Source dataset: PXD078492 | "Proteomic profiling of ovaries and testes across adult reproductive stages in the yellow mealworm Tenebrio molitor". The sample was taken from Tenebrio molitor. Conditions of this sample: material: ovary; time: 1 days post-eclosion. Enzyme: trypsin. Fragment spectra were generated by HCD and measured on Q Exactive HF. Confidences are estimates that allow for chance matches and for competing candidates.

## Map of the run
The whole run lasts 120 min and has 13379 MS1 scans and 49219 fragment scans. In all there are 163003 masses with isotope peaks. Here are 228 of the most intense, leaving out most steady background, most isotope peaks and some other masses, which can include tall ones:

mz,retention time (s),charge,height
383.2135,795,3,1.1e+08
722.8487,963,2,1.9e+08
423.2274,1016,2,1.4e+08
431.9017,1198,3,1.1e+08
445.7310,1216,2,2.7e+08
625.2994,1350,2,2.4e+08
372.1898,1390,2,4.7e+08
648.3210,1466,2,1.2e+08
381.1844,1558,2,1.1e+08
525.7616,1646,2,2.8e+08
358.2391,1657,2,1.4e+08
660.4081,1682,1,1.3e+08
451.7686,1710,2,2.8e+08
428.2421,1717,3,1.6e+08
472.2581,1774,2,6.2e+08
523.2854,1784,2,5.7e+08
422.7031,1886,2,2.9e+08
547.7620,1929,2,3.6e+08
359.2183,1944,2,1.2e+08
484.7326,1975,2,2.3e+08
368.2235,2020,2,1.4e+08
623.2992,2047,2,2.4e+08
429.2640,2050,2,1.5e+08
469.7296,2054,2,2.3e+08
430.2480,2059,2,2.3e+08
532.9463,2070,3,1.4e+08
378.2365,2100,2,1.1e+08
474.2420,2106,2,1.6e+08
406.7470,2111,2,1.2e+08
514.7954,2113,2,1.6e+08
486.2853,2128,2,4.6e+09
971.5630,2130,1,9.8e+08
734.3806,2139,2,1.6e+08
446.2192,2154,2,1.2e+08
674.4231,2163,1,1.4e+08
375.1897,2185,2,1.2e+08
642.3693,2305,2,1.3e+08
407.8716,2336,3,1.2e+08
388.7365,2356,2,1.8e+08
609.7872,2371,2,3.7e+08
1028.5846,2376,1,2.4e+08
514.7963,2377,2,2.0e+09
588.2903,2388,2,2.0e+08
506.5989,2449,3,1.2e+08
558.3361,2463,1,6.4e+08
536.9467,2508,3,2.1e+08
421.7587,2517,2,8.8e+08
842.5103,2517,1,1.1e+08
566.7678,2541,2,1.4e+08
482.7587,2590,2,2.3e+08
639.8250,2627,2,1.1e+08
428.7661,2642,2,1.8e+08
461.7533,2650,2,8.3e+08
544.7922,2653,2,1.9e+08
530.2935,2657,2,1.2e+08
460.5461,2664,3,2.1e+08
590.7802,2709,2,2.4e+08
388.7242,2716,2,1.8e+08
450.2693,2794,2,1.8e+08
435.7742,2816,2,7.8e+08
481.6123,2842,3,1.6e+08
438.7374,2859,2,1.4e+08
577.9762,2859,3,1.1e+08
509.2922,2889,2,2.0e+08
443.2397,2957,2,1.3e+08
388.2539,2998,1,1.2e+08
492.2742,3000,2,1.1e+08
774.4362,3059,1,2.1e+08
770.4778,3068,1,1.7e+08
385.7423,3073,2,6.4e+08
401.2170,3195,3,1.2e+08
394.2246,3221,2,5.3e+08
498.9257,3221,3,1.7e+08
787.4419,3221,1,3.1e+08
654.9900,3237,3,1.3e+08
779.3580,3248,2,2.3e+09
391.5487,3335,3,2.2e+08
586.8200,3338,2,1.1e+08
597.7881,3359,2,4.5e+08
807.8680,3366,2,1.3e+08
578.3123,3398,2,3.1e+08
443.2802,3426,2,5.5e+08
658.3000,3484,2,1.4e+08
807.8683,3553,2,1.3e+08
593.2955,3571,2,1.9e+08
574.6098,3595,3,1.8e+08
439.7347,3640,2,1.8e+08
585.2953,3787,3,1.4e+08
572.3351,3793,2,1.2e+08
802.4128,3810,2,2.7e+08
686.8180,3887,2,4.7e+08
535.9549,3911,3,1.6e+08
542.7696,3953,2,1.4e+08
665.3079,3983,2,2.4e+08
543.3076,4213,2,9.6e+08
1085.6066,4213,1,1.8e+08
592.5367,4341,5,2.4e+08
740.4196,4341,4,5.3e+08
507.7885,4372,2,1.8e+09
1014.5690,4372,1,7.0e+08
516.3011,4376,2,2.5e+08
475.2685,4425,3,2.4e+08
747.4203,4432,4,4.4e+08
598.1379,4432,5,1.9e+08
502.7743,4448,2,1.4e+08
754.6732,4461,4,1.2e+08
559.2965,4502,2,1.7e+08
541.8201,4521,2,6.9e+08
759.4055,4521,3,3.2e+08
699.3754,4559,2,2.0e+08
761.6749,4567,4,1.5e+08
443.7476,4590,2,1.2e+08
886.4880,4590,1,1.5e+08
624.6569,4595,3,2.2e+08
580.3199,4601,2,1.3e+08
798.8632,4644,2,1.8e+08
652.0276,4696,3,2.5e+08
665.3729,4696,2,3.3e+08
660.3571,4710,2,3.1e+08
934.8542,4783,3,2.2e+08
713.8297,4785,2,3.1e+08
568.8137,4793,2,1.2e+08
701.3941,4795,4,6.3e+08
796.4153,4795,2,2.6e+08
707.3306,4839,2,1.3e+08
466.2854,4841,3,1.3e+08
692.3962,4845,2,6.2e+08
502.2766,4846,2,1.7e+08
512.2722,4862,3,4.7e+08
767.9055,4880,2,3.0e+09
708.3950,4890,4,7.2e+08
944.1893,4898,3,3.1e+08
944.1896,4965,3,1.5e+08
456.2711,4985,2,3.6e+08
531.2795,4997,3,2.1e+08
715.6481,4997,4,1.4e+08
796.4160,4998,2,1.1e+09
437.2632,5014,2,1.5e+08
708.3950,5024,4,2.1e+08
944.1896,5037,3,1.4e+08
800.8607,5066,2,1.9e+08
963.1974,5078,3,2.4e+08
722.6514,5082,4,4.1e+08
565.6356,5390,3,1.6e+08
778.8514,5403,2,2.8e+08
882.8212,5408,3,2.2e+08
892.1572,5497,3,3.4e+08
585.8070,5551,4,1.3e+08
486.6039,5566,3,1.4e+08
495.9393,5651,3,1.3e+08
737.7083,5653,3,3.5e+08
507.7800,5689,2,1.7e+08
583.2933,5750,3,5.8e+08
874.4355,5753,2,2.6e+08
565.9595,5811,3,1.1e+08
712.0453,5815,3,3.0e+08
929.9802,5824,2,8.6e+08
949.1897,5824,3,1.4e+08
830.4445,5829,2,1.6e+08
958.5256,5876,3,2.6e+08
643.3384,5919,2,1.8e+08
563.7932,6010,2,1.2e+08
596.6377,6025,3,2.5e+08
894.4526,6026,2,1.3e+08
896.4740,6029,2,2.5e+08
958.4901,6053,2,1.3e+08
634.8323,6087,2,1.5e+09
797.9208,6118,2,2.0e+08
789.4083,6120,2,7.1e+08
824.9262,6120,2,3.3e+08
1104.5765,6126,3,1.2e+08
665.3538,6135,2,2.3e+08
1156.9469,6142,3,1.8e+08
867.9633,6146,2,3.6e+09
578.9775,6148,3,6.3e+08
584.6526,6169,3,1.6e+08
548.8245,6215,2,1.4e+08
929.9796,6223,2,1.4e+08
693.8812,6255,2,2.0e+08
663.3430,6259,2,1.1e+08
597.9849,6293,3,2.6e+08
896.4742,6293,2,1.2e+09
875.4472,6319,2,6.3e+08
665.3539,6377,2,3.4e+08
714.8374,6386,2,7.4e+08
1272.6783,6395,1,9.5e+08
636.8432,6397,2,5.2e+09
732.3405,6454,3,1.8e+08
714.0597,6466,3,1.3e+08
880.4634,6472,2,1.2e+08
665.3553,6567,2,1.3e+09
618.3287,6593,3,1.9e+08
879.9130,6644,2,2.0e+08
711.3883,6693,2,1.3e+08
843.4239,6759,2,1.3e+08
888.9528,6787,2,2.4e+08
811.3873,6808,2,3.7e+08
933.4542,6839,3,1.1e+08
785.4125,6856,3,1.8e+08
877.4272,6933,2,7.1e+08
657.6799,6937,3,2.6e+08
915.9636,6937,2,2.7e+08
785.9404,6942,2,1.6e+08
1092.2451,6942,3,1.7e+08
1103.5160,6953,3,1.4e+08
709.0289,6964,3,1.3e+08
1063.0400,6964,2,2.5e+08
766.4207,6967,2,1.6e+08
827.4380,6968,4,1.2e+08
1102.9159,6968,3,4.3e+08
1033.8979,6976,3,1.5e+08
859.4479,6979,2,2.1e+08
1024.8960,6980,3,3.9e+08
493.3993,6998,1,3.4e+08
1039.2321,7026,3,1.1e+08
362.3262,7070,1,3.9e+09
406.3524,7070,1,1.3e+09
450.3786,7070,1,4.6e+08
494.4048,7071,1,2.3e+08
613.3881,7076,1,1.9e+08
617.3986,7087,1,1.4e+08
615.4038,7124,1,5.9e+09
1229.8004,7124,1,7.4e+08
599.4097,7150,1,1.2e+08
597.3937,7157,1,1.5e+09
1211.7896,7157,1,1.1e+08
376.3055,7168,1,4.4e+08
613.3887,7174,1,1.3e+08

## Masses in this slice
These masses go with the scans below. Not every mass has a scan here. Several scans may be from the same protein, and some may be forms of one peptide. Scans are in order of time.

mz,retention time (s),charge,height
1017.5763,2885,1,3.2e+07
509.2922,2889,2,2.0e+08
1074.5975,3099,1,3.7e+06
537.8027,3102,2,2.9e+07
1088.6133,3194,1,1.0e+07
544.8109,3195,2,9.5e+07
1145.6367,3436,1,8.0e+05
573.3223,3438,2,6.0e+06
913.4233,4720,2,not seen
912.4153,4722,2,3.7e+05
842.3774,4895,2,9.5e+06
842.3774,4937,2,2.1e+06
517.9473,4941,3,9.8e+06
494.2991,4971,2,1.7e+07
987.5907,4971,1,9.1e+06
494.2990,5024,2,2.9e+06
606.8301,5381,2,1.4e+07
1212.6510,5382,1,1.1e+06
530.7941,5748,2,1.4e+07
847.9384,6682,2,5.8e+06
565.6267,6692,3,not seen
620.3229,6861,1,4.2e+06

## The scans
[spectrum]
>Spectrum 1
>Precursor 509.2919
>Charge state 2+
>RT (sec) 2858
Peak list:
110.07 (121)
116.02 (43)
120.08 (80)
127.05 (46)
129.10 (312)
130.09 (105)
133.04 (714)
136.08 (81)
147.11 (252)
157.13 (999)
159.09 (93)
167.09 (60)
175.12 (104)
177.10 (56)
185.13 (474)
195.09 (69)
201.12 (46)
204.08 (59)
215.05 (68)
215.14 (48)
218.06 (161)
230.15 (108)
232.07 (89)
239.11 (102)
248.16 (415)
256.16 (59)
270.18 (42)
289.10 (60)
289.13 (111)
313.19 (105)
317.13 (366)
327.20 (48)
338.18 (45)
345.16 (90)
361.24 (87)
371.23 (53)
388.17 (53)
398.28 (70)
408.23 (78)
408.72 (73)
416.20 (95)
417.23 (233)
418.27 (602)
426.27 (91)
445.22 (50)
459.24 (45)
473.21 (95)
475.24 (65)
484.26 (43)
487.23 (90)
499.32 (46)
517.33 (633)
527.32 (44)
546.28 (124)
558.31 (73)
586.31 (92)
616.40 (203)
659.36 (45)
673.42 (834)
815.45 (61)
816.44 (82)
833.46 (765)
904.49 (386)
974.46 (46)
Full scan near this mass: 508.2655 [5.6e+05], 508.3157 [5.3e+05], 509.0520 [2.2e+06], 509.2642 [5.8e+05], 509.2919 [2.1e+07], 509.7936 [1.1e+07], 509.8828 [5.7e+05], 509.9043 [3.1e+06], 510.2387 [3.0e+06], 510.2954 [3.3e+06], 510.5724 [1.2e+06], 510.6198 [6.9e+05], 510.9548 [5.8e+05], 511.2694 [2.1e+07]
ID: LAC(cam)GVVGITK
Certainty: secure, 99%
Other contenders: nothing close
Source protein: Superoxide dismutase [Cu-Zn] (A0A076G467)
Fragment matches: 157.13 (a2) | 673.42 (y7) | 833.46 (y8) | 133.04 (imm C(cam)) | 517.33 (y5) | 418.27 (y4) | 185.13 (b2) | 248.16 (y2) | 904.49 (y9) | 317.13 (C(cam)GV internal) | 129.10 (y1-H2O) | 147.11 (y1) | 417.23 (y8++) | 616.40 (y6) | 218.06 (C(cam)G internal) | 230.15 (y2-H2O) | 313.19 (GVVG internal) | 130.09 (y1-NH3) | 416.20 (C(cam)GVV internal) | 345.16 (b3) | 232.07 (AC(cam) internal) | 361.24 (y3) | 408.23 (y8-H2O++) | 408.72 (y8-NH3++) | 815.45 (y8-H2O) | 289.10 (AC(cam)G internal) | 204.08 (AC(cam)-CO internal) | 256.16 (GVV internal) | 388.17 (AC(cam)GV internal) | 371.23 (VGIT internal) | 215.14 (IT internal) | 499.32 (y5-H2O) | 270.18 (VGI internal)

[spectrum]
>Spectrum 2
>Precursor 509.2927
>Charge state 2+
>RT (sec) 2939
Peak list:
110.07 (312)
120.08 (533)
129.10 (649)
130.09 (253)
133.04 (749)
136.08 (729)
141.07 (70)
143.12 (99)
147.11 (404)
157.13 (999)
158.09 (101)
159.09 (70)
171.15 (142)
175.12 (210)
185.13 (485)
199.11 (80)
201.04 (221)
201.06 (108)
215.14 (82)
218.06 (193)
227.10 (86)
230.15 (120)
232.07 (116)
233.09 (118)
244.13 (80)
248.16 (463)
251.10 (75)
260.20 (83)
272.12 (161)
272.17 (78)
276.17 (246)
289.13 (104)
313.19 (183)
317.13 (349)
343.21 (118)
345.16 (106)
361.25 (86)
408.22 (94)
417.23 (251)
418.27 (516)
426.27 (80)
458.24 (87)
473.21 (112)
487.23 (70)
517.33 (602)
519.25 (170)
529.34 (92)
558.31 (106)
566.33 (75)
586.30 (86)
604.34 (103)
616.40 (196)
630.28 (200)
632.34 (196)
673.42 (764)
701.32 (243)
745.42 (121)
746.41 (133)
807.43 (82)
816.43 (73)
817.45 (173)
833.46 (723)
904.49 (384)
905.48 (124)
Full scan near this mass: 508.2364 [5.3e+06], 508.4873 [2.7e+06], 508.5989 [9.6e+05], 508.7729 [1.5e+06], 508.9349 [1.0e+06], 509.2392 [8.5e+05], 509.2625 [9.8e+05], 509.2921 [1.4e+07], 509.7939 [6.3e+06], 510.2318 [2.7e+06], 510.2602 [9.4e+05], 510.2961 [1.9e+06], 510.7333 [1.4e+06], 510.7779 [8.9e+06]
Same precursor as scan 1. Shared peaks include that scan's y3, y4, y5, y6, y7, y8, y8++ and y9.
ID: LAC(cam)GVVGITK
Certainty: secure, 99%
Other contenders: nothing close
Source protein: Superoxide dismutase [Cu-Zn] (A0A076G467)
Fragment matches: 157.13 (a2) | 673.42 (y7) | 133.04 (imm C(cam)) | 833.46 (y8) | 129.10 (y1-H2O) | 517.33 (y5) | 418.27 (y4) | 185.13 (b2) | 248.16 (y2) | 147.11 (y1) | 904.49 (y9) | 317.13 (C(cam)GV internal) | 130.09 (y1-NH3) | 417.23 (y8++) | 616.40 (y6) | 218.06 (C(cam)G internal) | 313.19 (GVVG internal) | 230.15 (y2-H2O) | 232.07 (AC(cam) internal) | 345.16 (b3) | 408.22 (y8-H2O++) | 361.25 (y3) | 215.14 (IT internal) | 816.43 (y8-NH3)

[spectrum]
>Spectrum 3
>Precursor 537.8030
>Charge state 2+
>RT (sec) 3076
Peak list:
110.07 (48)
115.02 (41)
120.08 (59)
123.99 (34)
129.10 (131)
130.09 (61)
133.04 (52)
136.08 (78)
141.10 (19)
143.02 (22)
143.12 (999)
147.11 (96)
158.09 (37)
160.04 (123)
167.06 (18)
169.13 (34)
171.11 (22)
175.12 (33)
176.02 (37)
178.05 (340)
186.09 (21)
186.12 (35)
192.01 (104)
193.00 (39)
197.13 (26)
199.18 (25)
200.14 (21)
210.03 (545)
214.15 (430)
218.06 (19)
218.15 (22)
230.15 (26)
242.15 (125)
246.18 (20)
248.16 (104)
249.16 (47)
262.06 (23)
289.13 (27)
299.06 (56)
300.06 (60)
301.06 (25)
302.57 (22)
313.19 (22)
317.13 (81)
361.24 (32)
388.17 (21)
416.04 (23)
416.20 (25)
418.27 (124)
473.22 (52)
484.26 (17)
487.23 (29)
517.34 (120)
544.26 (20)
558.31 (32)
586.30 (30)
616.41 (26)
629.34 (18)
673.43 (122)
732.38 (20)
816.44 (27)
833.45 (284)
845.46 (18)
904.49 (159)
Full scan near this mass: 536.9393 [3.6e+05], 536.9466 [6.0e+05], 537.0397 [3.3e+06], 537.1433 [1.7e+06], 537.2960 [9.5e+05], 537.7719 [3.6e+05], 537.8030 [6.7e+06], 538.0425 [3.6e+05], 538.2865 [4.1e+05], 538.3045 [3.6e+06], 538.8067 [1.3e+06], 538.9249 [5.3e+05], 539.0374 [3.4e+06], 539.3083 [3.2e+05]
Relative to scan 2, the neutral mass is about 57.02 Da heavier. Recurring here: that scan's y2, y3, y4, y5, y6, y7, y8 and y9. Shifted by that mass: scan 2's b2 to 242.15.
ID: (cam)-LAC(cam)GVVGITK
Certainty: probable, 85%
Other contenders: nothing close
Source protein: Superoxide dismutase [Cu-Zn] (A0A076G467)
Fragment matches: 143.12 (a1) | 214.15 (a2) | 833.45 (y8) | 904.49 (y9) | 129.10 (y1-H2O) | 242.15 (b2) | 418.27 (y4) | 673.43 (y7) | 517.34 (y5) | 248.16 (y2) | 147.11 (y1) | 317.13 (C(cam)GV internal) | 130.09 (y1-NH3) | 133.04 (imm C(cam)) | 361.24 (y3) | 230.15 (y2-H2O) | 616.41 (y6) | 416.20 (C(cam)GVV internal) | 313.19 (GVVG internal) | 171.11 (b1) | 388.17 (AC(cam)GV internal) | 218.06 (C(cam)G internal)

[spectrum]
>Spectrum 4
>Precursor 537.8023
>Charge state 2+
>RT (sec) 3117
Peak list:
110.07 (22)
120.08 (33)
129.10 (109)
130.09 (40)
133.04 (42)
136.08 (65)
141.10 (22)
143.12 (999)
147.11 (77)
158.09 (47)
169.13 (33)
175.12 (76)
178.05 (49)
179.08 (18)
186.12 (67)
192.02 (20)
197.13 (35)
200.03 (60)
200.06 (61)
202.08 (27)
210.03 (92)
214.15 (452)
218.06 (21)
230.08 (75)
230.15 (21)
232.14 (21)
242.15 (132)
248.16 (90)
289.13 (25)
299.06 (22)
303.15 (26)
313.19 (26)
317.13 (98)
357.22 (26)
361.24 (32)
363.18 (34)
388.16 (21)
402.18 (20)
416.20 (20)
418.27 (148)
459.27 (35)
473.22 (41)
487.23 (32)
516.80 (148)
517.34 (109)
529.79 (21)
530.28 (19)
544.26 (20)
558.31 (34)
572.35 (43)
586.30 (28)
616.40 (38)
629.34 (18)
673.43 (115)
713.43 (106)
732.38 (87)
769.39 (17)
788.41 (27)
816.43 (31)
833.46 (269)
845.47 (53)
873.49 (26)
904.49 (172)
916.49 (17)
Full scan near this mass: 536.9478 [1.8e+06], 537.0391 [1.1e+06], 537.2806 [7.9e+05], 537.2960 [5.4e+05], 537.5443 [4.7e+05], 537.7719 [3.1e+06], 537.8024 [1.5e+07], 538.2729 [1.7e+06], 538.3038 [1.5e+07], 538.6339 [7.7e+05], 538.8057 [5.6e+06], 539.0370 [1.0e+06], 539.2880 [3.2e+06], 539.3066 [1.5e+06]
The same precursor as scan 3. The peaks in common include scan 3's y2, y3, y4, y5, y6, y7, y8 and y9.
ID: (cam)-LAC(cam)GVVGITK
Certainty: probable, 85%
Other contenders: nothing close
Source protein: Superoxide dismutase [Cu-Zn] (A0A076G467)
Fragment matches: 143.12 (a1) | 214.15 (a2) | 833.46 (y8) | 904.49 (y9) | 418.27 (y4) | 242.15 (b2) | 673.43 (y7) | 129.10 (y1-H2O) | 517.34 (y5) | 317.13 (C(cam)GV internal) | 248.16 (y2) | 147.11 (y1) | 133.04 (imm C(cam)) | 130.09 (y1-NH3) | 616.40 (y6) | 361.24 (y3) | 816.43 (y8-NH3) | 313.19 (GVVG internal) | 230.15 (y2-H2O) | 388.16 (AC(cam)GV internal) | 218.06 (C(cam)G internal) | 416.20 (C(cam)GVV internal) | 402.18 (b3)

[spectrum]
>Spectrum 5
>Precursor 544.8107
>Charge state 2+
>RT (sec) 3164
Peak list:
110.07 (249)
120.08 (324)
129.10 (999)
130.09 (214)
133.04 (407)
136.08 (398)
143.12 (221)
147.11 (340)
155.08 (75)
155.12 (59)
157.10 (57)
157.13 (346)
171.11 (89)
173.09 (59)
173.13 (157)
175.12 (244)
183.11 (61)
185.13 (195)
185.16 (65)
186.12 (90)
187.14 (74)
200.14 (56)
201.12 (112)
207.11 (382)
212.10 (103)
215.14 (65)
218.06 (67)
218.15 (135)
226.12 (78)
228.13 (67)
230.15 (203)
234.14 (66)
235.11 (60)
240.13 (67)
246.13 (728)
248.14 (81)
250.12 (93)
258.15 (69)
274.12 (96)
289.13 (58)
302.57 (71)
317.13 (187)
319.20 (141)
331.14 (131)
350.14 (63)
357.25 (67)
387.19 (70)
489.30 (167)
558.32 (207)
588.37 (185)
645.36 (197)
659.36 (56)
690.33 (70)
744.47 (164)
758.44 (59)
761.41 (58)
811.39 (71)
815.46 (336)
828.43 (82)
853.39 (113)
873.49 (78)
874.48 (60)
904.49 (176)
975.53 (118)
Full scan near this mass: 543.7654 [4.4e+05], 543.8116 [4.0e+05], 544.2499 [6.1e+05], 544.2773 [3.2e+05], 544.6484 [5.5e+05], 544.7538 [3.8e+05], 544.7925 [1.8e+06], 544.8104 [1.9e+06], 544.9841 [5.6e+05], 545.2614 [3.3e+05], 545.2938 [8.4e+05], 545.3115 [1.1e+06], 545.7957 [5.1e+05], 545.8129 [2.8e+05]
Compared with scan 2, this peptide measures about 71.04 Da heavier. Recurring here: that scan's b2. Shifted by that mass: scan 2's y1 to 218.15 (y2 here), y2 to 319.20 (y3 here), y4 to 489.30 (y5 here), y5 to 588.37 (y6 here), y7 to 744.47 (y8 here).
ID: LAC(cam)GVVGITKA
Certainty: secure, 99%
Other contenders: nothing close
Source protein: Superoxide dismutase [Cu-Zn] (A0A076G467)
Fragment matches: 133.04 (imm C(cam)) | 157.13 (a2) | 185.13 (b2) | 588.37 (y6) | 904.49 (y9) | 489.30 (y5) | 744.47 (y8) | 319.20 (y3) | 218.15 (y2) | 975.53 (y10) | 201.12 (y2-NH3) | 200.14 (y2-H2O)

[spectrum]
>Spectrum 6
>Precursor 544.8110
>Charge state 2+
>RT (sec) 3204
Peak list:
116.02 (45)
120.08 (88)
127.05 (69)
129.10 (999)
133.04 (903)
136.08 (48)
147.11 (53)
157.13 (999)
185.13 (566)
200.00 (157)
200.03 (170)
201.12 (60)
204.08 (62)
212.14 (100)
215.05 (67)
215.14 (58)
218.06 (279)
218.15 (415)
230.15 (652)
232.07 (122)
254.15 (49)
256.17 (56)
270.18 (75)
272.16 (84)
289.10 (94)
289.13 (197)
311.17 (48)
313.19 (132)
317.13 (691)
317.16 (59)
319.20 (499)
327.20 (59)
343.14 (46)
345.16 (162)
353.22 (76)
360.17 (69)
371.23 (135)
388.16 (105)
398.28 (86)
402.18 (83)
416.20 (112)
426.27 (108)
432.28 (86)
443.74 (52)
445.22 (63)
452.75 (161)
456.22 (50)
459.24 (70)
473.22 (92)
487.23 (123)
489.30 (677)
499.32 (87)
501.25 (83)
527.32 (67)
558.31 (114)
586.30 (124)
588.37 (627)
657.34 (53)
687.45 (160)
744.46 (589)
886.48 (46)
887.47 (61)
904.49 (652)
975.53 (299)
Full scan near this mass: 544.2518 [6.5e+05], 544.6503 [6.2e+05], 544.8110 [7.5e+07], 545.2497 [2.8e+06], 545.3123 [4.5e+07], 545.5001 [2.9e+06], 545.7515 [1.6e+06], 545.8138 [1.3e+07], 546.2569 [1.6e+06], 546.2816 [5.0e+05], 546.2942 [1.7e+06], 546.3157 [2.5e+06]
The same precursor as scan 5. Recurring here: scan 5's b2, y2, y3, y5, y6, y8, y9 and y10.
ID: LAC(cam)GVVGITKA
Certainty: secure, 99%
Other contenders: nothing close
Source protein: Superoxide dismutase [Cu-Zn] (A0A076G467)
Fragment matches: 157.13 (a2) | 133.04 (imm C(cam)) | 317.13 (C(cam)GV internal) | 489.30 (y5) | 230.15 (TK internal) | 904.49 (y9) | 588.37 (y6) | 744.46 (y8) | 185.13 (b2) | 319.20 (y3) | 218.15 (y2) | 975.53 (y10) | 218.06 (C(cam)G internal) | 345.16 (b3) | 452.75 (y9++) | 687.45 (y7) | 371.23 (VGIT internal) | 313.19 (GVVG internal) | 232.07 (AC(cam) internal) | 416.20 (C(cam)GVV internal) | 212.14 (TK-H2O internal) | 289.10 (AC(cam)G internal) | 432.28 (y4) | 272.16 (GIT internal) | 402.18 (b4) | 501.25 (b5) | 270.18 (VGI internal) | 204.08 (AC(cam)-CO internal) | 887.47 (y9-NH3) | 201.12 (y2-NH3) | 317.16 (a3) | 215.14 (IT internal) | 256.17 (GVV internal) | 657.34 (b7) | 443.74 (y9-H2O++) | 254.15 (GIT-H2O internal) | 886.48 (y9-H2O)

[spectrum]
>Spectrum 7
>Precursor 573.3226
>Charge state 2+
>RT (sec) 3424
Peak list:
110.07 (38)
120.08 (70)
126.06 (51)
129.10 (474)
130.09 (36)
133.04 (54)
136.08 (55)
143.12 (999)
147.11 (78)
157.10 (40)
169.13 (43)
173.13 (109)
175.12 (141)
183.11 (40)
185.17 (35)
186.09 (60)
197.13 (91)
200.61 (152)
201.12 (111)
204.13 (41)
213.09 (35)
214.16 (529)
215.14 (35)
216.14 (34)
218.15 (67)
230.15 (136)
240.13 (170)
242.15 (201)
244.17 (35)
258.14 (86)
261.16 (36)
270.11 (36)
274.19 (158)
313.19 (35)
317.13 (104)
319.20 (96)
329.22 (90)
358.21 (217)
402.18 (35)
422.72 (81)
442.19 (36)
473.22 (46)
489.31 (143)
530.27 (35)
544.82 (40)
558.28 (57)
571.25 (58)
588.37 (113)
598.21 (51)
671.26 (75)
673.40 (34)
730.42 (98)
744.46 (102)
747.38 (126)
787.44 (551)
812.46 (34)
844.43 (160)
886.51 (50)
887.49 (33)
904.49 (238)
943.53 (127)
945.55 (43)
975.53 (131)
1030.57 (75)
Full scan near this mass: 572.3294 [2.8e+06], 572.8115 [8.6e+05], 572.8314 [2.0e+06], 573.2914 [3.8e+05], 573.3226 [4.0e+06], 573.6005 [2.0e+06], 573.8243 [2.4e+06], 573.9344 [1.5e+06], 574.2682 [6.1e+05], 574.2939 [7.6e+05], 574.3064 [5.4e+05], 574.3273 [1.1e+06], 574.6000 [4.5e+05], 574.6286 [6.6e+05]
Compared with scan 6, this peptide measures about 57.02 Da heavier. Recurring here: scan 6's y2, y3, y5, y6, y8, y9 and y10. Shifted by that mass: that scan's b2 to 242.15.
ID: (cam)-LAC(cam)GVVGITKA
Certainty: probable, 85%
Other contenders: nothing close
Source protein: Superoxide dismutase [Cu-Zn] (A0A076G467)
Fragment matches: 143.12 (a1) | 214.16 (a2) | 904.49 (y9) | 242.15 (b2) | 489.31 (y5) | 975.53 (y10) | 588.37 (y6) | 201.12 (y2-NH3) | 317.13 (C(cam)GV internal) | 744.46 (y8) | 319.20 (y3) | 218.15 (y2) | 133.04 (imm C(cam)) | 313.19 (GVVG internal)

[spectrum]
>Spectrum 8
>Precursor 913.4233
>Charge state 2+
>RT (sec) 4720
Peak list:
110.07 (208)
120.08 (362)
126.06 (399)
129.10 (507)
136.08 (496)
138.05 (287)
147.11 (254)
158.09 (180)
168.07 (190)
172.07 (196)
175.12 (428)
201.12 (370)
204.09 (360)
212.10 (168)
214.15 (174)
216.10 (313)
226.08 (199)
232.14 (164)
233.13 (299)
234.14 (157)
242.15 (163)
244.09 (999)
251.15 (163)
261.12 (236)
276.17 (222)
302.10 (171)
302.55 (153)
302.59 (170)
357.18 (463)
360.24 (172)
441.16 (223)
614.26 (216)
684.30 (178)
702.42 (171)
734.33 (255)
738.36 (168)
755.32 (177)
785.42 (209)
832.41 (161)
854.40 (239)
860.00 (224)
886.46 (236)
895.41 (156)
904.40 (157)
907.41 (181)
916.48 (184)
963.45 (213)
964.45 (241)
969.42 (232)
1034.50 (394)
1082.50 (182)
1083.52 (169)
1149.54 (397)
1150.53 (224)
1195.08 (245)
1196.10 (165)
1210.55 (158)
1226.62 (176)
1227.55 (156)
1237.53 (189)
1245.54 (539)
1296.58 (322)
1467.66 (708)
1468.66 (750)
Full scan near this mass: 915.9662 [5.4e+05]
ID: NEIPC(cam)QLDVAYGSSDR with an M+2 precursor
Certainty: probable, 90%
Other contenders: nothing close
Source protein: CNH domain-containing protein (GEV33_011630, A0A8J6HB92)
Fragment matches: 244.09 (b2) | 1468.66 (y13 iso1) | 1467.66 (y13) | 136.08 (imm Y) | 357.18 (b3) | 175.12 (y1) | 216.10 (a2) | 734.33 (y13++) | 854.40 (y8) | 969.42 (y9) | 614.26 (b5) | 226.08 (b2-H2O) | 1082.50 (y10) | 158.09 (y1-NH3) | 684.30 (y6) | 755.32 (y7) | 1210.55 (y11)

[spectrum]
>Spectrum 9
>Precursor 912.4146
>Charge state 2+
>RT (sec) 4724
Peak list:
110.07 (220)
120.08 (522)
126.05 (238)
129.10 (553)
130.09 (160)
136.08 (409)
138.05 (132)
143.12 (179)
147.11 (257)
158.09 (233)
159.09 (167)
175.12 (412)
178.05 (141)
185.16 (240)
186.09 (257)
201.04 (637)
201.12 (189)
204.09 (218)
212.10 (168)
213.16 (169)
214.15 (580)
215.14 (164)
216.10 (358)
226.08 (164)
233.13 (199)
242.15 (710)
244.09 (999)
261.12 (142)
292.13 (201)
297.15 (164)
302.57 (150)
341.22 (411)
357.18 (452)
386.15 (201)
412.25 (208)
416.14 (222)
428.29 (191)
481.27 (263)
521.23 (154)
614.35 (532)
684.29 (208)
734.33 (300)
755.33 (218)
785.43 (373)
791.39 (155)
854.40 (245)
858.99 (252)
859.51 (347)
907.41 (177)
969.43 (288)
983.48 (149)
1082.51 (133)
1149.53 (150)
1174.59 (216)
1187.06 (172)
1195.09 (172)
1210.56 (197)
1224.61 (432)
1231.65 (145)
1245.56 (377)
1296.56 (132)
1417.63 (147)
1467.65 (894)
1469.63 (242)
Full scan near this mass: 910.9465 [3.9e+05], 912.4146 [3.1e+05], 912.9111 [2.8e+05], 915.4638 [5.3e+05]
ID: NEIPC(cam)QLDVAYGSSDR
Certainty: secure, 99%
Other contenders: nothing close
Source protein: CNH domain-containing protein (GEV33_011630, A0A8J6HB92)
Fragment matches: 244.09 (b2) | 1467.65 (y13) | 357.18 (b3) | 175.12 (y1) | 136.08 (imm Y) | 216.10 (a2) | 734.33 (y13++) | 969.43 (y9) | 854.40 (y8) | 158.09 (y1-NH3) | 755.33 (y7) | 684.29 (y6) | 292.13 (AYG internal) | 386.15 (PC(cam)Q internal) | 1210.56 (y11) | 226.08 (b2-H2O) | 521.23 (y5) | 1082.51 (y10)

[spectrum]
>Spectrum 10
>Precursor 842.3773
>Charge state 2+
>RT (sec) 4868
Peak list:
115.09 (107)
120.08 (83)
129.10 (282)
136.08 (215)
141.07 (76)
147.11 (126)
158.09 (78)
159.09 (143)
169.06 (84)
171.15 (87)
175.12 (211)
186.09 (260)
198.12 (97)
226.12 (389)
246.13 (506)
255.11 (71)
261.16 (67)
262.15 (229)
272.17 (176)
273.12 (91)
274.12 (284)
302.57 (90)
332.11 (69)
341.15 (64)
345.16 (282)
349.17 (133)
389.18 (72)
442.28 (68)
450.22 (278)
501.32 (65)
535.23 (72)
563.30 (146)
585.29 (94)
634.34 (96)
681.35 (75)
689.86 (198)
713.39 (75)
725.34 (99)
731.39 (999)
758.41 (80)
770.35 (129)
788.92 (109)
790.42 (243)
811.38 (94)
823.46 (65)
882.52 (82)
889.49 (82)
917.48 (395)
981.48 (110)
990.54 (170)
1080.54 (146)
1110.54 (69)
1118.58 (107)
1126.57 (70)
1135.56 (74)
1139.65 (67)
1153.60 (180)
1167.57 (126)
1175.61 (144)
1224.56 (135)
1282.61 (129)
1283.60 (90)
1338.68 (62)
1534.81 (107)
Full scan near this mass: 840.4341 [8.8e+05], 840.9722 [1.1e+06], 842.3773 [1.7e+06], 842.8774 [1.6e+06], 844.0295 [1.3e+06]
ID: ANSEDSYWPALTSDK
Certainty: secure, 99%
Other contenders: nothing close
Source protein: CS domain-containing protein (GEV33_006283, A0A8J6HLK4)
Fragment matches: 731.39 (y7) | 917.48 (y8) | 129.10 (y1-H2O) | 450.22 (y4) | 186.09 (b2) | 136.08 (imm Y) | 1080.54 (y9) | 563.30 (y5) | 159.09 (imm W) | 349.17 (y3) | 147.11 (y1) | 1167.57 (y10) | 634.34 (y6) | 585.29 (PALTSD internal) | 273.12 (b3) | 169.06 (b2-NH3) | 158.09 (a2) | 713.39 (y7-H2O) | 255.11 (b3-H2O) | 332.11 (SED internal)

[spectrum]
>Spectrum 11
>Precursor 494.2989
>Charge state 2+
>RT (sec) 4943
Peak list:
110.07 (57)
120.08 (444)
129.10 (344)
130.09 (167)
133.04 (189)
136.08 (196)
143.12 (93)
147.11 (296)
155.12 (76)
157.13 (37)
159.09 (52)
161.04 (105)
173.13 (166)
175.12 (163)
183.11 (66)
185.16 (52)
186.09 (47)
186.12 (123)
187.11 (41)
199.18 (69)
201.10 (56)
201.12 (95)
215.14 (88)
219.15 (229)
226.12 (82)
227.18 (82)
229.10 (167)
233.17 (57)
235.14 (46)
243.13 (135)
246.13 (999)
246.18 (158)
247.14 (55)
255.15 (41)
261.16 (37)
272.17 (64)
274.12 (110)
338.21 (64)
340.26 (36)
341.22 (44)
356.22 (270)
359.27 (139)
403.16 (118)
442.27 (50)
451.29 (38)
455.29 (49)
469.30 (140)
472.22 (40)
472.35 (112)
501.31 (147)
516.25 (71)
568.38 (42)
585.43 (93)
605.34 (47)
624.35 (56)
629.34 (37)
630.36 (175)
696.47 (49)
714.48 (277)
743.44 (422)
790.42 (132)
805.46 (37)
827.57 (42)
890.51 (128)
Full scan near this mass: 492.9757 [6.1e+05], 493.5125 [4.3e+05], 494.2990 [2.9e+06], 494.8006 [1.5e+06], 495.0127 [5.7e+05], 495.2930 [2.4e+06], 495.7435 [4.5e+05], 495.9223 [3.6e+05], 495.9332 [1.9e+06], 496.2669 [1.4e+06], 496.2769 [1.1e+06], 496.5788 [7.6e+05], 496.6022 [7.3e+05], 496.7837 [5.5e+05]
ID: C(cam)IEIILVK
Certainty: probable, 95%
Other contenders: nothing close
Source protein: CS domain-containing protein (GEV33_006283, A0A8J6HLK4)
Fragment matches: 246.13 (a2) | 129.10 (y1-H2O) | 147.11 (y1) | 714.48 (y6) | 356.22 (IEI internal) | 133.04 (a1) | 130.09 (y1-NH3) | 246.18 (y2) | 469.30 (IEII internal) | 359.27 (y3) | 403.16 (b3) | 472.35 (y4) | 274.12 (b2) | 585.43 (y5) | 516.25 (b4) | 338.21 (IEI-H2O internal) | 696.47 (y6-H2O) | 827.57 (y7) | 629.34 (b5) | 340.26 (IIL internal)

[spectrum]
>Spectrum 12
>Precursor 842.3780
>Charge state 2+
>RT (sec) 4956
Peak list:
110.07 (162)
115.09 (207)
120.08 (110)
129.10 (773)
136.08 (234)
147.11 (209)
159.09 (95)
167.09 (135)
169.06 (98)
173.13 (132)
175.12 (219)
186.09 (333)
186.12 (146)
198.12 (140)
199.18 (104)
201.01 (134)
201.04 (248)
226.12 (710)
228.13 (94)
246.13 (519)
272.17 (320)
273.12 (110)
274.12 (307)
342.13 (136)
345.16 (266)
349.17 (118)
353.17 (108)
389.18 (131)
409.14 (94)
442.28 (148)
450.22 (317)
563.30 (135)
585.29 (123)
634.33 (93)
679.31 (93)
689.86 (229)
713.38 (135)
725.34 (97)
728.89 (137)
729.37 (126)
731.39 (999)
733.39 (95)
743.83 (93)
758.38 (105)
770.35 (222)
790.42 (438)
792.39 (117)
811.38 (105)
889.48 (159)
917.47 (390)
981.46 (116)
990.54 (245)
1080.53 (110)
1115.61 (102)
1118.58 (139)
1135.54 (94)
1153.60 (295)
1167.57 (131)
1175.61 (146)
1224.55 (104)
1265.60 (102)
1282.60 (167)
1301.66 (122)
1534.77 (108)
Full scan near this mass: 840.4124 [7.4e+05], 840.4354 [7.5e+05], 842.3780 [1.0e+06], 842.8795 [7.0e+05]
The same precursor as scan 10. Recurring here: scan 10's y1, y3, y4, y5, y7, y8, y9 and y10.
ID: ANSEDSYWPALTSDK
Certainty: secure, 99%
Other contenders: nothing close
Source protein: CS domain-containing protein (GEV33_006283, A0A8J6HLK4)
Fragment matches: 731.39 (y7) | 129.10 (y1-H2O) | 917.47 (y8) | 186.09 (b2) | 450.22 (y4) | 136.08 (imm Y) | 147.11 (y1) | 1282.60 (y11) | 563.30 (y5) | 1167.57 (y10) | 585.29 (PALTSD internal) | 349.17 (y3) | 1080.53 (y9) | 273.12 (b3) | 169.06 (b2-NH3) | 159.09 (imm W)

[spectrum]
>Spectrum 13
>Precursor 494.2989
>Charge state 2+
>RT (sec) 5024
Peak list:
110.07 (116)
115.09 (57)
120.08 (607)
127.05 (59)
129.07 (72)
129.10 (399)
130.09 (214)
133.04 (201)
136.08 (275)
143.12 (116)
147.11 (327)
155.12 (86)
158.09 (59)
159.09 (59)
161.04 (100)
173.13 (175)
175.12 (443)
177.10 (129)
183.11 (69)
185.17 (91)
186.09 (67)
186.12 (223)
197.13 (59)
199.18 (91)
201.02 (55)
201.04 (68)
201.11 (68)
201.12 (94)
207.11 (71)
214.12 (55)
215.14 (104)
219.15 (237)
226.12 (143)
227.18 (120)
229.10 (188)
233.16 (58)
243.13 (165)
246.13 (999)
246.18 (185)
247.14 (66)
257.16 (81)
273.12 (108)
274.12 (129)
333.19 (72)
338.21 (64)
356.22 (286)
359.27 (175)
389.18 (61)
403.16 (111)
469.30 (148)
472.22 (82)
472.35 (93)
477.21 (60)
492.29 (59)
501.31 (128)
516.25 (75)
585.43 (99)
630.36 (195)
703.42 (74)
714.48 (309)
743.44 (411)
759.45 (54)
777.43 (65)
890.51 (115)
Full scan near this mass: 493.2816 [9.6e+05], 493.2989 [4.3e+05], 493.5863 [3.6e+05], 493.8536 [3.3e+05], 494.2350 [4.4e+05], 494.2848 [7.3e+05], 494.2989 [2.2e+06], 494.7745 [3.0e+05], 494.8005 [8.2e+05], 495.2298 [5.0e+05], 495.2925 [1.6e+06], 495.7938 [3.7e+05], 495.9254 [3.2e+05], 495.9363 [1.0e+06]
Same precursor as scan 11. Recurring here: scan 11's b3, b4, y1, y2, y3, y4, y5 and y6.
ID: C(cam)IEIILVK
Certainty: probable, 95%
Other contenders: nothing close
Source protein: CS domain-containing protein (GEV33_006283, A0A8J6HLK4)
Fragment matches: 246.13 (a2) | 129.10 (y1-H2O) | 147.11 (y1) | 714.48 (y6) | 356.22 (IEI internal) | 130.09 (y1-NH3) | 133.04 (a1) | 246.18 (y2) | 359.27 (y3) | 469.30 (IEII internal) | 274.12 (b2) | 403.16 (b3) | 585.43 (y5) | 472.35 (y4) | 516.25 (b4) | 338.21 (IEI-H2O internal)

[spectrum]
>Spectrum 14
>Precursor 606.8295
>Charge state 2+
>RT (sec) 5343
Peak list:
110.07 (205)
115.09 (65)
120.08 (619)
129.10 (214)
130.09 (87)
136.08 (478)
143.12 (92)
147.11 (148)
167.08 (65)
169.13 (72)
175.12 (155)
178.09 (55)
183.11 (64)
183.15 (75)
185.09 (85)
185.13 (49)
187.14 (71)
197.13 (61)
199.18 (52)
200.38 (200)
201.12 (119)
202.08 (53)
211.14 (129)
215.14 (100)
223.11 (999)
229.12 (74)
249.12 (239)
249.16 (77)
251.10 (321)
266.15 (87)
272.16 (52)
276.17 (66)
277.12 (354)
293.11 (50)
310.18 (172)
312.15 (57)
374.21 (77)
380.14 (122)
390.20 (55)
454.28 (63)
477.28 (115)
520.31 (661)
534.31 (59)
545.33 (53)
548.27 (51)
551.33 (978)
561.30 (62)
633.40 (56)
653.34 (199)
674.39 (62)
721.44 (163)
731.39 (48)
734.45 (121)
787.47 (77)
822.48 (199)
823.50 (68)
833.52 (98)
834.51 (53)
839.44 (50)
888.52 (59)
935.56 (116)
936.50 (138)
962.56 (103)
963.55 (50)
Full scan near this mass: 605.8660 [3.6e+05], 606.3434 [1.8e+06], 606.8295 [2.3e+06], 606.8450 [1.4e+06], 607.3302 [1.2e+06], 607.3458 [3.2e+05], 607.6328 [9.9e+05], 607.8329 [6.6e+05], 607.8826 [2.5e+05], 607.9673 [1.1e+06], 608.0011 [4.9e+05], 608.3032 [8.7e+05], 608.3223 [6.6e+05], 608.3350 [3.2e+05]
ID: SYEVTIPLYK
Certainty: secure, 99%
Other contenders: nothing close
Source protein: CS domain-containing protein (GEV33_006283, A0A8J6HLK4)
Fragment matches: 223.11 (a2) | 520.31 (y4) | 136.08 (imm Y) | 251.10 (b2) | 129.10 (y1-H2O) | 310.18 (y2) | 147.11 (y1) | 380.14 (b3) | 734.45 (y6) | 962.56 (y8) | 833.52 (y7) | 130.09 (y1-NH3) | 374.21 (PLY internal) | 633.40 (y5)

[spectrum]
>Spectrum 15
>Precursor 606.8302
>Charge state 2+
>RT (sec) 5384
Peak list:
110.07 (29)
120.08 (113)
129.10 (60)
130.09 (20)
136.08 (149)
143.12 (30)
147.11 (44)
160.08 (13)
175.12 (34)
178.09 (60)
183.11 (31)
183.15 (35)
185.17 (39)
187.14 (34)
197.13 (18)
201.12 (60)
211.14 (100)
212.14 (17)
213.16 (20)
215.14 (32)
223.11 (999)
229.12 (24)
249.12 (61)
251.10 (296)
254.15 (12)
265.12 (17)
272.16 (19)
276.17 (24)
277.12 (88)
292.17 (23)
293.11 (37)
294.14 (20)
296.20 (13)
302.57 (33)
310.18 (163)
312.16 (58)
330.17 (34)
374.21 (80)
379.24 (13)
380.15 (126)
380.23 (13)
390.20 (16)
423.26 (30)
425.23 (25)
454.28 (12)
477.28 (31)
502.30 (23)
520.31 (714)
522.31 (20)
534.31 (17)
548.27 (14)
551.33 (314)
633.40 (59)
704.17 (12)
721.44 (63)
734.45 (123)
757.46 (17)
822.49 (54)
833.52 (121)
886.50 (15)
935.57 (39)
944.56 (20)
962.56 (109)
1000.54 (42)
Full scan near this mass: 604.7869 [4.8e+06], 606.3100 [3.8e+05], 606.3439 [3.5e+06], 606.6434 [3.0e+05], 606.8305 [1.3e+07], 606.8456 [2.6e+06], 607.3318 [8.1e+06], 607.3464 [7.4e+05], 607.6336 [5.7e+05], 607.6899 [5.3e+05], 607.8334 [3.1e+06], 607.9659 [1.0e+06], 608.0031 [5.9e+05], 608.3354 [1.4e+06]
The same precursor as scan 14. The peaks in common include scan 14's b3, y1, y2, y4, y5, y6, y7 and y8.
ID: SYEVTIPLYK
Certainty: secure, 99%
Other contenders: nothing close
Source protein: CS domain-containing protein (GEV33_006283, A0A8J6HLK4)
Fragment matches: 223.11 (a2) | 520.31 (y4) | 251.10 (b2) | 310.18 (y2) | 136.08 (imm Y) | 380.15 (b3) | 734.45 (y6) | 833.52 (y7) | 962.56 (y8) | 211.14 (IP internal) | 374.21 (PLY internal) | 201.12 (VT internal) | 129.10 (y1-H2O) | 633.40 (y5) | 312.16 (EVT-H2O internal) | 147.11 (y1) | 293.11 (YE internal) | 183.15 (IP-CO internal) | 187.14 (TI-CO internal) | 330.17 (EVT internal) | 215.14 (TI internal) | 183.11 (VT-H2O internal) | 423.26 (y3) | 229.12 (EV internal) | 292.17 (y2-H2O) | 502.30 (y4-H2O) | 130.09 (y1-NH3) | 197.13 (TI-H2O internal) | 265.12 (YE-CO internal)

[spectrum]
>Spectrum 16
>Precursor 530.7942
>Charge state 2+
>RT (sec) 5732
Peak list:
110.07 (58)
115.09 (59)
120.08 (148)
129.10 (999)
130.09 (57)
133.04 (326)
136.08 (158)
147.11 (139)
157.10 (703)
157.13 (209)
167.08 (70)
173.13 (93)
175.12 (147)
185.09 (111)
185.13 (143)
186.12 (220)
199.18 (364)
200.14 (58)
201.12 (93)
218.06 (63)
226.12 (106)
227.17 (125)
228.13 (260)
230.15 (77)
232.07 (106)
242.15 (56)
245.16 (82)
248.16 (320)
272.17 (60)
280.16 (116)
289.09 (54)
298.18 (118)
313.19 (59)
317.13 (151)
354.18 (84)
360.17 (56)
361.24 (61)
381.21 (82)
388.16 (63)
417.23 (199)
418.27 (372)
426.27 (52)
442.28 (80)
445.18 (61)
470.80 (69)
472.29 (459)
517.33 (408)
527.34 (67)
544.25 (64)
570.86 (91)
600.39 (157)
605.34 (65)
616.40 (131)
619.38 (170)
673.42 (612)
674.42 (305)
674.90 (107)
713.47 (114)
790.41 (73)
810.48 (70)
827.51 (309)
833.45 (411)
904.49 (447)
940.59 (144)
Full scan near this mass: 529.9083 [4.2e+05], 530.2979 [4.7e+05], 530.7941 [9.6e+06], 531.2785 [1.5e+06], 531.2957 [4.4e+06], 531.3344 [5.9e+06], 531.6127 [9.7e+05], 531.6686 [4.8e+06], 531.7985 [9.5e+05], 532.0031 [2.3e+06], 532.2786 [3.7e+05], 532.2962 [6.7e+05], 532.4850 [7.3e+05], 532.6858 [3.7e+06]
Relative to scan 4, the neutral mass is about 14.02 Da lighter. Shared peaks include that scan's y2, y3, y4, y5, y6, y7, y8 and y9. Shifted by that mass: scan 4's b2 to 228.13, b3 to 388.16.
ID: (carb)-LAC(cam)GVVGITK
Certainty: probable, 90%
Other contenders: nothing close
Source protein: Superoxide dismutase [Cu-Zn] (A0A076G467)
Fragment matches: 129.10 (a1) | 157.10 (b1) | 673.42 (y7) | 904.49 (y9) | 833.45 (y8) | 517.33 (y5) | 418.27 (y4) | 133.04 (imm C(cam)) | 248.16 (y2) | 228.13 (b2) | 417.23 (y8++) | 317.13 (C(cam)GV internal) | 147.11 (y1) | 616.40 (y6) | 232.07 (AC(cam) internal) | 230.15 (y2-H2O) | 544.25 (b5) | 388.16 (b3) | 218.06 (C(cam)G internal) | 361.24 (y3) | 445.18 (b4) | 313.19 (GVVG internal) | 200.14 (a2) | 130.09 (y1-NH3) | 360.17 (a3) | 289.09 (AC(cam)G internal)

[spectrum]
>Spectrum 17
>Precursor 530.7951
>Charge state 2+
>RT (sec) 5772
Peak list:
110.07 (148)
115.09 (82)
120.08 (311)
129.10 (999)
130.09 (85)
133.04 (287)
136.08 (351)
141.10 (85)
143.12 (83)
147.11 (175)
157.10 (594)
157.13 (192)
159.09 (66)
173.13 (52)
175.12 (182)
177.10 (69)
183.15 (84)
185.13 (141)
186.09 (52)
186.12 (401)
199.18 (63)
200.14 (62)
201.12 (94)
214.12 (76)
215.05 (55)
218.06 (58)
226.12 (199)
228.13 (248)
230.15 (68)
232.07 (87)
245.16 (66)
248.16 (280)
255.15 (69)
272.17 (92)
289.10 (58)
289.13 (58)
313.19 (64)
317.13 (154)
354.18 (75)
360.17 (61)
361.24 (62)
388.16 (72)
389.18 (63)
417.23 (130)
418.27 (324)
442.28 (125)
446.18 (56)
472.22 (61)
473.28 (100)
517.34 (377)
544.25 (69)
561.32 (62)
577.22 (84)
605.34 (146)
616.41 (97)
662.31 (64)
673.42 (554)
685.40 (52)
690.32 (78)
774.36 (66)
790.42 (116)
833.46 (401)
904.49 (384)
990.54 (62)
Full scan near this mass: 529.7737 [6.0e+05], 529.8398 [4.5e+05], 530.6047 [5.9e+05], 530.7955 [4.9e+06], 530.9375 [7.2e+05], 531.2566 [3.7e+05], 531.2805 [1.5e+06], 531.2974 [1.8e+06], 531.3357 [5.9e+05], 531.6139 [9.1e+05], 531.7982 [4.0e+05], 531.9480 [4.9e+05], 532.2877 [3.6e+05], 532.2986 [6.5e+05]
The same precursor as scan 16. Recurring here: that scan's y3, y4, y5, y6, y7, y8, y8++ and y9.
ID: (carb)-LAC(cam)GVVGITK
Certainty: probable, 90%
Other contenders: nothing close
Source protein: Superoxide dismutase [Cu-Zn] (A0A076G467)
Fragment matches: 129.10 (a1) | 157.10 (b1) | 673.42 (y7) | 833.46 (y8) | 904.49 (y9) | 517.34 (y5) | 418.27 (y4) | 133.04 (imm C(cam)) | 248.16 (y2) | 228.13 (b2) | 147.11 (y1) | 317.13 (C(cam)GV internal) | 417.23 (y8++) | 616.41 (y6) | 232.07 (AC(cam) internal) | 130.09 (y1-NH3) | 388.16 (b3) | 544.25 (b5) | 230.15 (y2-H2O) | 313.19 (GVVG internal) | 361.24 (y3) | 200.14 (a2) | 360.17 (a3) | 218.06 (C(cam)G internal) | 289.10 (AC(cam)G internal)

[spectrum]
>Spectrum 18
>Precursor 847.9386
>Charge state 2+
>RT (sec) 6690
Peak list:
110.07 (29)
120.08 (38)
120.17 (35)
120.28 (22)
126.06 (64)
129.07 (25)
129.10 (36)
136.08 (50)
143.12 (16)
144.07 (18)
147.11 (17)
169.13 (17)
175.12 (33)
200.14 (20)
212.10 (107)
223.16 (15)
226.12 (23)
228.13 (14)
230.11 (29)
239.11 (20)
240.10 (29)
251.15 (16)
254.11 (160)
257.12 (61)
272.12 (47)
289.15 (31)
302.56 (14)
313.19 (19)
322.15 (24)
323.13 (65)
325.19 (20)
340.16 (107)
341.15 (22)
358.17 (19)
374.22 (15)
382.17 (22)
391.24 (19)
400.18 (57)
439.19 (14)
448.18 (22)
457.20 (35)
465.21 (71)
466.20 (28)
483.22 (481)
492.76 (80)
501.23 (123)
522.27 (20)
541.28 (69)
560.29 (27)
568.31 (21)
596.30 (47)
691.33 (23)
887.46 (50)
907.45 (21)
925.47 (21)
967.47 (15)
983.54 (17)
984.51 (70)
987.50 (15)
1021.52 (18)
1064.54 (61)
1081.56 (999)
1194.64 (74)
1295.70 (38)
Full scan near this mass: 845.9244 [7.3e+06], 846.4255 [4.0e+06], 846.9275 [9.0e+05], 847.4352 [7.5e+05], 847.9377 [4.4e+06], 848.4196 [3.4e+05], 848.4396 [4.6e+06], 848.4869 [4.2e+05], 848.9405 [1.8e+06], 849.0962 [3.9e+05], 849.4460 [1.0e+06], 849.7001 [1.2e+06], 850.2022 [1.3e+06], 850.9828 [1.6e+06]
ID: (ac)-TQQTLPPPVMWAQR
Certainty: secure, 99%
Other contenders: nothing close
Source protein: CS domain-containing protein (GEV33_006283, A0A8J6HLK4)
Fragment matches: 1081.56 (y9) | 483.22 (b4-H2O) | 254.11 (b2-H2O) | 501.23 (b4) | 340.16 (QQT-H2O internal) | 212.10 (QT-H2O internal) | 492.76 (y8++) | 1194.64 (y10) | 984.51 (y8) | 541.28 (y9++) | 1064.54 (y9-NH3) | 257.12 (QQ internal) | 400.18 (b3) | 887.46 (y7) | 272.12 (b2) | 596.30 (b5-H2O) | 1295.70 (y11) | 175.12 (y1) | 230.11 (QT internal) | 560.29 (y4) | 691.33 (y5) | 382.17 (b3-H2O) | 522.27 (PPPVM internal) | 358.17 (QQT internal) | 144.07 (b1) | 374.22 (y3)

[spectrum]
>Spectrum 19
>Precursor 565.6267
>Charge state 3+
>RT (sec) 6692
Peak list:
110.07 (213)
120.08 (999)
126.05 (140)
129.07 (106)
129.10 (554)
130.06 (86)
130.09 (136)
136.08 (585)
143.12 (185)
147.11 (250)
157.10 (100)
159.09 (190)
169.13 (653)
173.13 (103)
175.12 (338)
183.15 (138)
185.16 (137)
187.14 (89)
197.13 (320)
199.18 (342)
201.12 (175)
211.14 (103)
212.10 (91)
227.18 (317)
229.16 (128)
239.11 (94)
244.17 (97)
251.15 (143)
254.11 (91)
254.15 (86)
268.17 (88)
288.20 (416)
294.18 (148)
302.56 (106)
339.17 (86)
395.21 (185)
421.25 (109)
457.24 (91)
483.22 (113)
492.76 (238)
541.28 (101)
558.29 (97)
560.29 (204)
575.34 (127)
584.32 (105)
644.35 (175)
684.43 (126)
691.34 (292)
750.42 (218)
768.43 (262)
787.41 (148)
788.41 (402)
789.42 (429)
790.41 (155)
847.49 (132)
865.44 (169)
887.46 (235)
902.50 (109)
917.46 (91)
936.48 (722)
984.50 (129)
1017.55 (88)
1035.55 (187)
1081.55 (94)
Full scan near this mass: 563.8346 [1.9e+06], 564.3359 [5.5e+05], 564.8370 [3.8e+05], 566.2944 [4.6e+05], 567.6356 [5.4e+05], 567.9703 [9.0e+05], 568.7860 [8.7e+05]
The same neutral mass as scan 18, at another charge and at about the same time. The peaks in common include scan 18's y1, y4, y5, y7, y8, y8++, y9 and y9++.
ID: (ac)-TQQTLPPPVMWAQR
Certainty: secure, 99%
Other contenders: nothing close
Source protein: CS domain-containing protein (GEV33_006283, A0A8J6HLK4)
Fragment matches: 175.12 (y1) | 691.34 (y5) | 492.76 (y8++) | 887.46 (y7) | 560.29 (y4) | 159.09 (imm W) | 790.41 (y6) | 984.50 (y8) | 483.22 (b4-H2O) | 541.28 (y9++) | 1081.55 (y9) | 254.11 (b2-H2O)

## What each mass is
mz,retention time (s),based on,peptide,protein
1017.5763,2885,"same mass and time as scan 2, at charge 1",LAC(cam)GVVGITK,Superoxide dismutase [Cu-Zn] (A0A076G467)
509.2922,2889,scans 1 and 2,LAC(cam)GVVGITK,Superoxide dismutase [Cu-Zn] (A0A076G467)
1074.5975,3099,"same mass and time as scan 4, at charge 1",(cam)-LAC(cam)GVVGITK,Superoxide dismutase [Cu-Zn] (A0A076G467)
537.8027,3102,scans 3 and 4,(cam)-LAC(cam)GVVGITK,Superoxide dismutase [Cu-Zn] (A0A076G467)
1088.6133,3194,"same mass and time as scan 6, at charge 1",LAC(cam)GVVGITKA,Superoxide dismutase [Cu-Zn] (A0A076G467)
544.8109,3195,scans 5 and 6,LAC(cam)GVVGITKA,Superoxide dismutase [Cu-Zn] (A0A076G467)
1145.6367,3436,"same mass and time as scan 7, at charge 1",(cam)-LAC(cam)GVVGITKA,Superoxide dismutase [Cu-Zn] (A0A076G467)
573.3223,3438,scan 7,(cam)-LAC(cam)GVVGITKA,Superoxide dismutase [Cu-Zn] (A0A076G467)
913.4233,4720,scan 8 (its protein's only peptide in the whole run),NEIPC(cam)QLDVAYGSSDR with an M+2 precursor,CNH domain-containing protein (A0A8J6HB92) (rests on one peptide)
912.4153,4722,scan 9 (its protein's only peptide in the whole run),NEIPC(cam)QLDVAYGSSDR,CNH domain-containing protein (A0A8J6HB92) (rests on one peptide)
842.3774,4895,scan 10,ANSEDSYWPALTSDK,CS domain-containing protein (A0A8J6HLK4)
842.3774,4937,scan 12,ANSEDSYWPALTSDK,CS domain-containing protein (A0A8J6HLK4)
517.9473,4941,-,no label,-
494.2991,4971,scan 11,C(cam)IEIILVK,CS domain-containing protein (A0A8J6HLK4)
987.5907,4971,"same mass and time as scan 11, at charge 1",C(cam)IEIILVK,CS domain-containing protein (A0A8J6HLK4)
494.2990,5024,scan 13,C(cam)IEIILVK,CS domain-containing protein (A0A8J6HLK4)
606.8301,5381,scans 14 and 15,SYEVTIPLYK,CS domain-containing protein (A0A8J6HLK4)
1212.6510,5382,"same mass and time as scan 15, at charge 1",SYEVTIPLYK,CS domain-containing protein (A0A8J6HLK4)
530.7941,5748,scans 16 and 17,(carb)-LAC(cam)GVVGITK,Superoxide dismutase [Cu-Zn] (A0A076G467)
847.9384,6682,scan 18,(ac)-TQQTLPPPVMWAQR,CS domain-containing protein (A0A8J6HLK4)
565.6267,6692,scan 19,(ac)-TQQTLPPPVMWAQR,CS domain-containing protein (A0A8J6HLK4)
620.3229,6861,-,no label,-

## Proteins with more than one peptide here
- Scans 1, 2, 3, 4, 5, 6, 7, 16 and 17: 2 peptides of Superoxide dismutase [Cu-Zn] (A0A076G467). These scans cover residues 143-153 of its 153 residues.
- Scans 10, 11, 12, 13, 14, 15, 18 and 19: 4 peptides of CS domain-containing protein (GEV33_006283, A0A8J6HLK4). These scans cover residues 2-15, 52-61 and 76-98 of its 172 residues.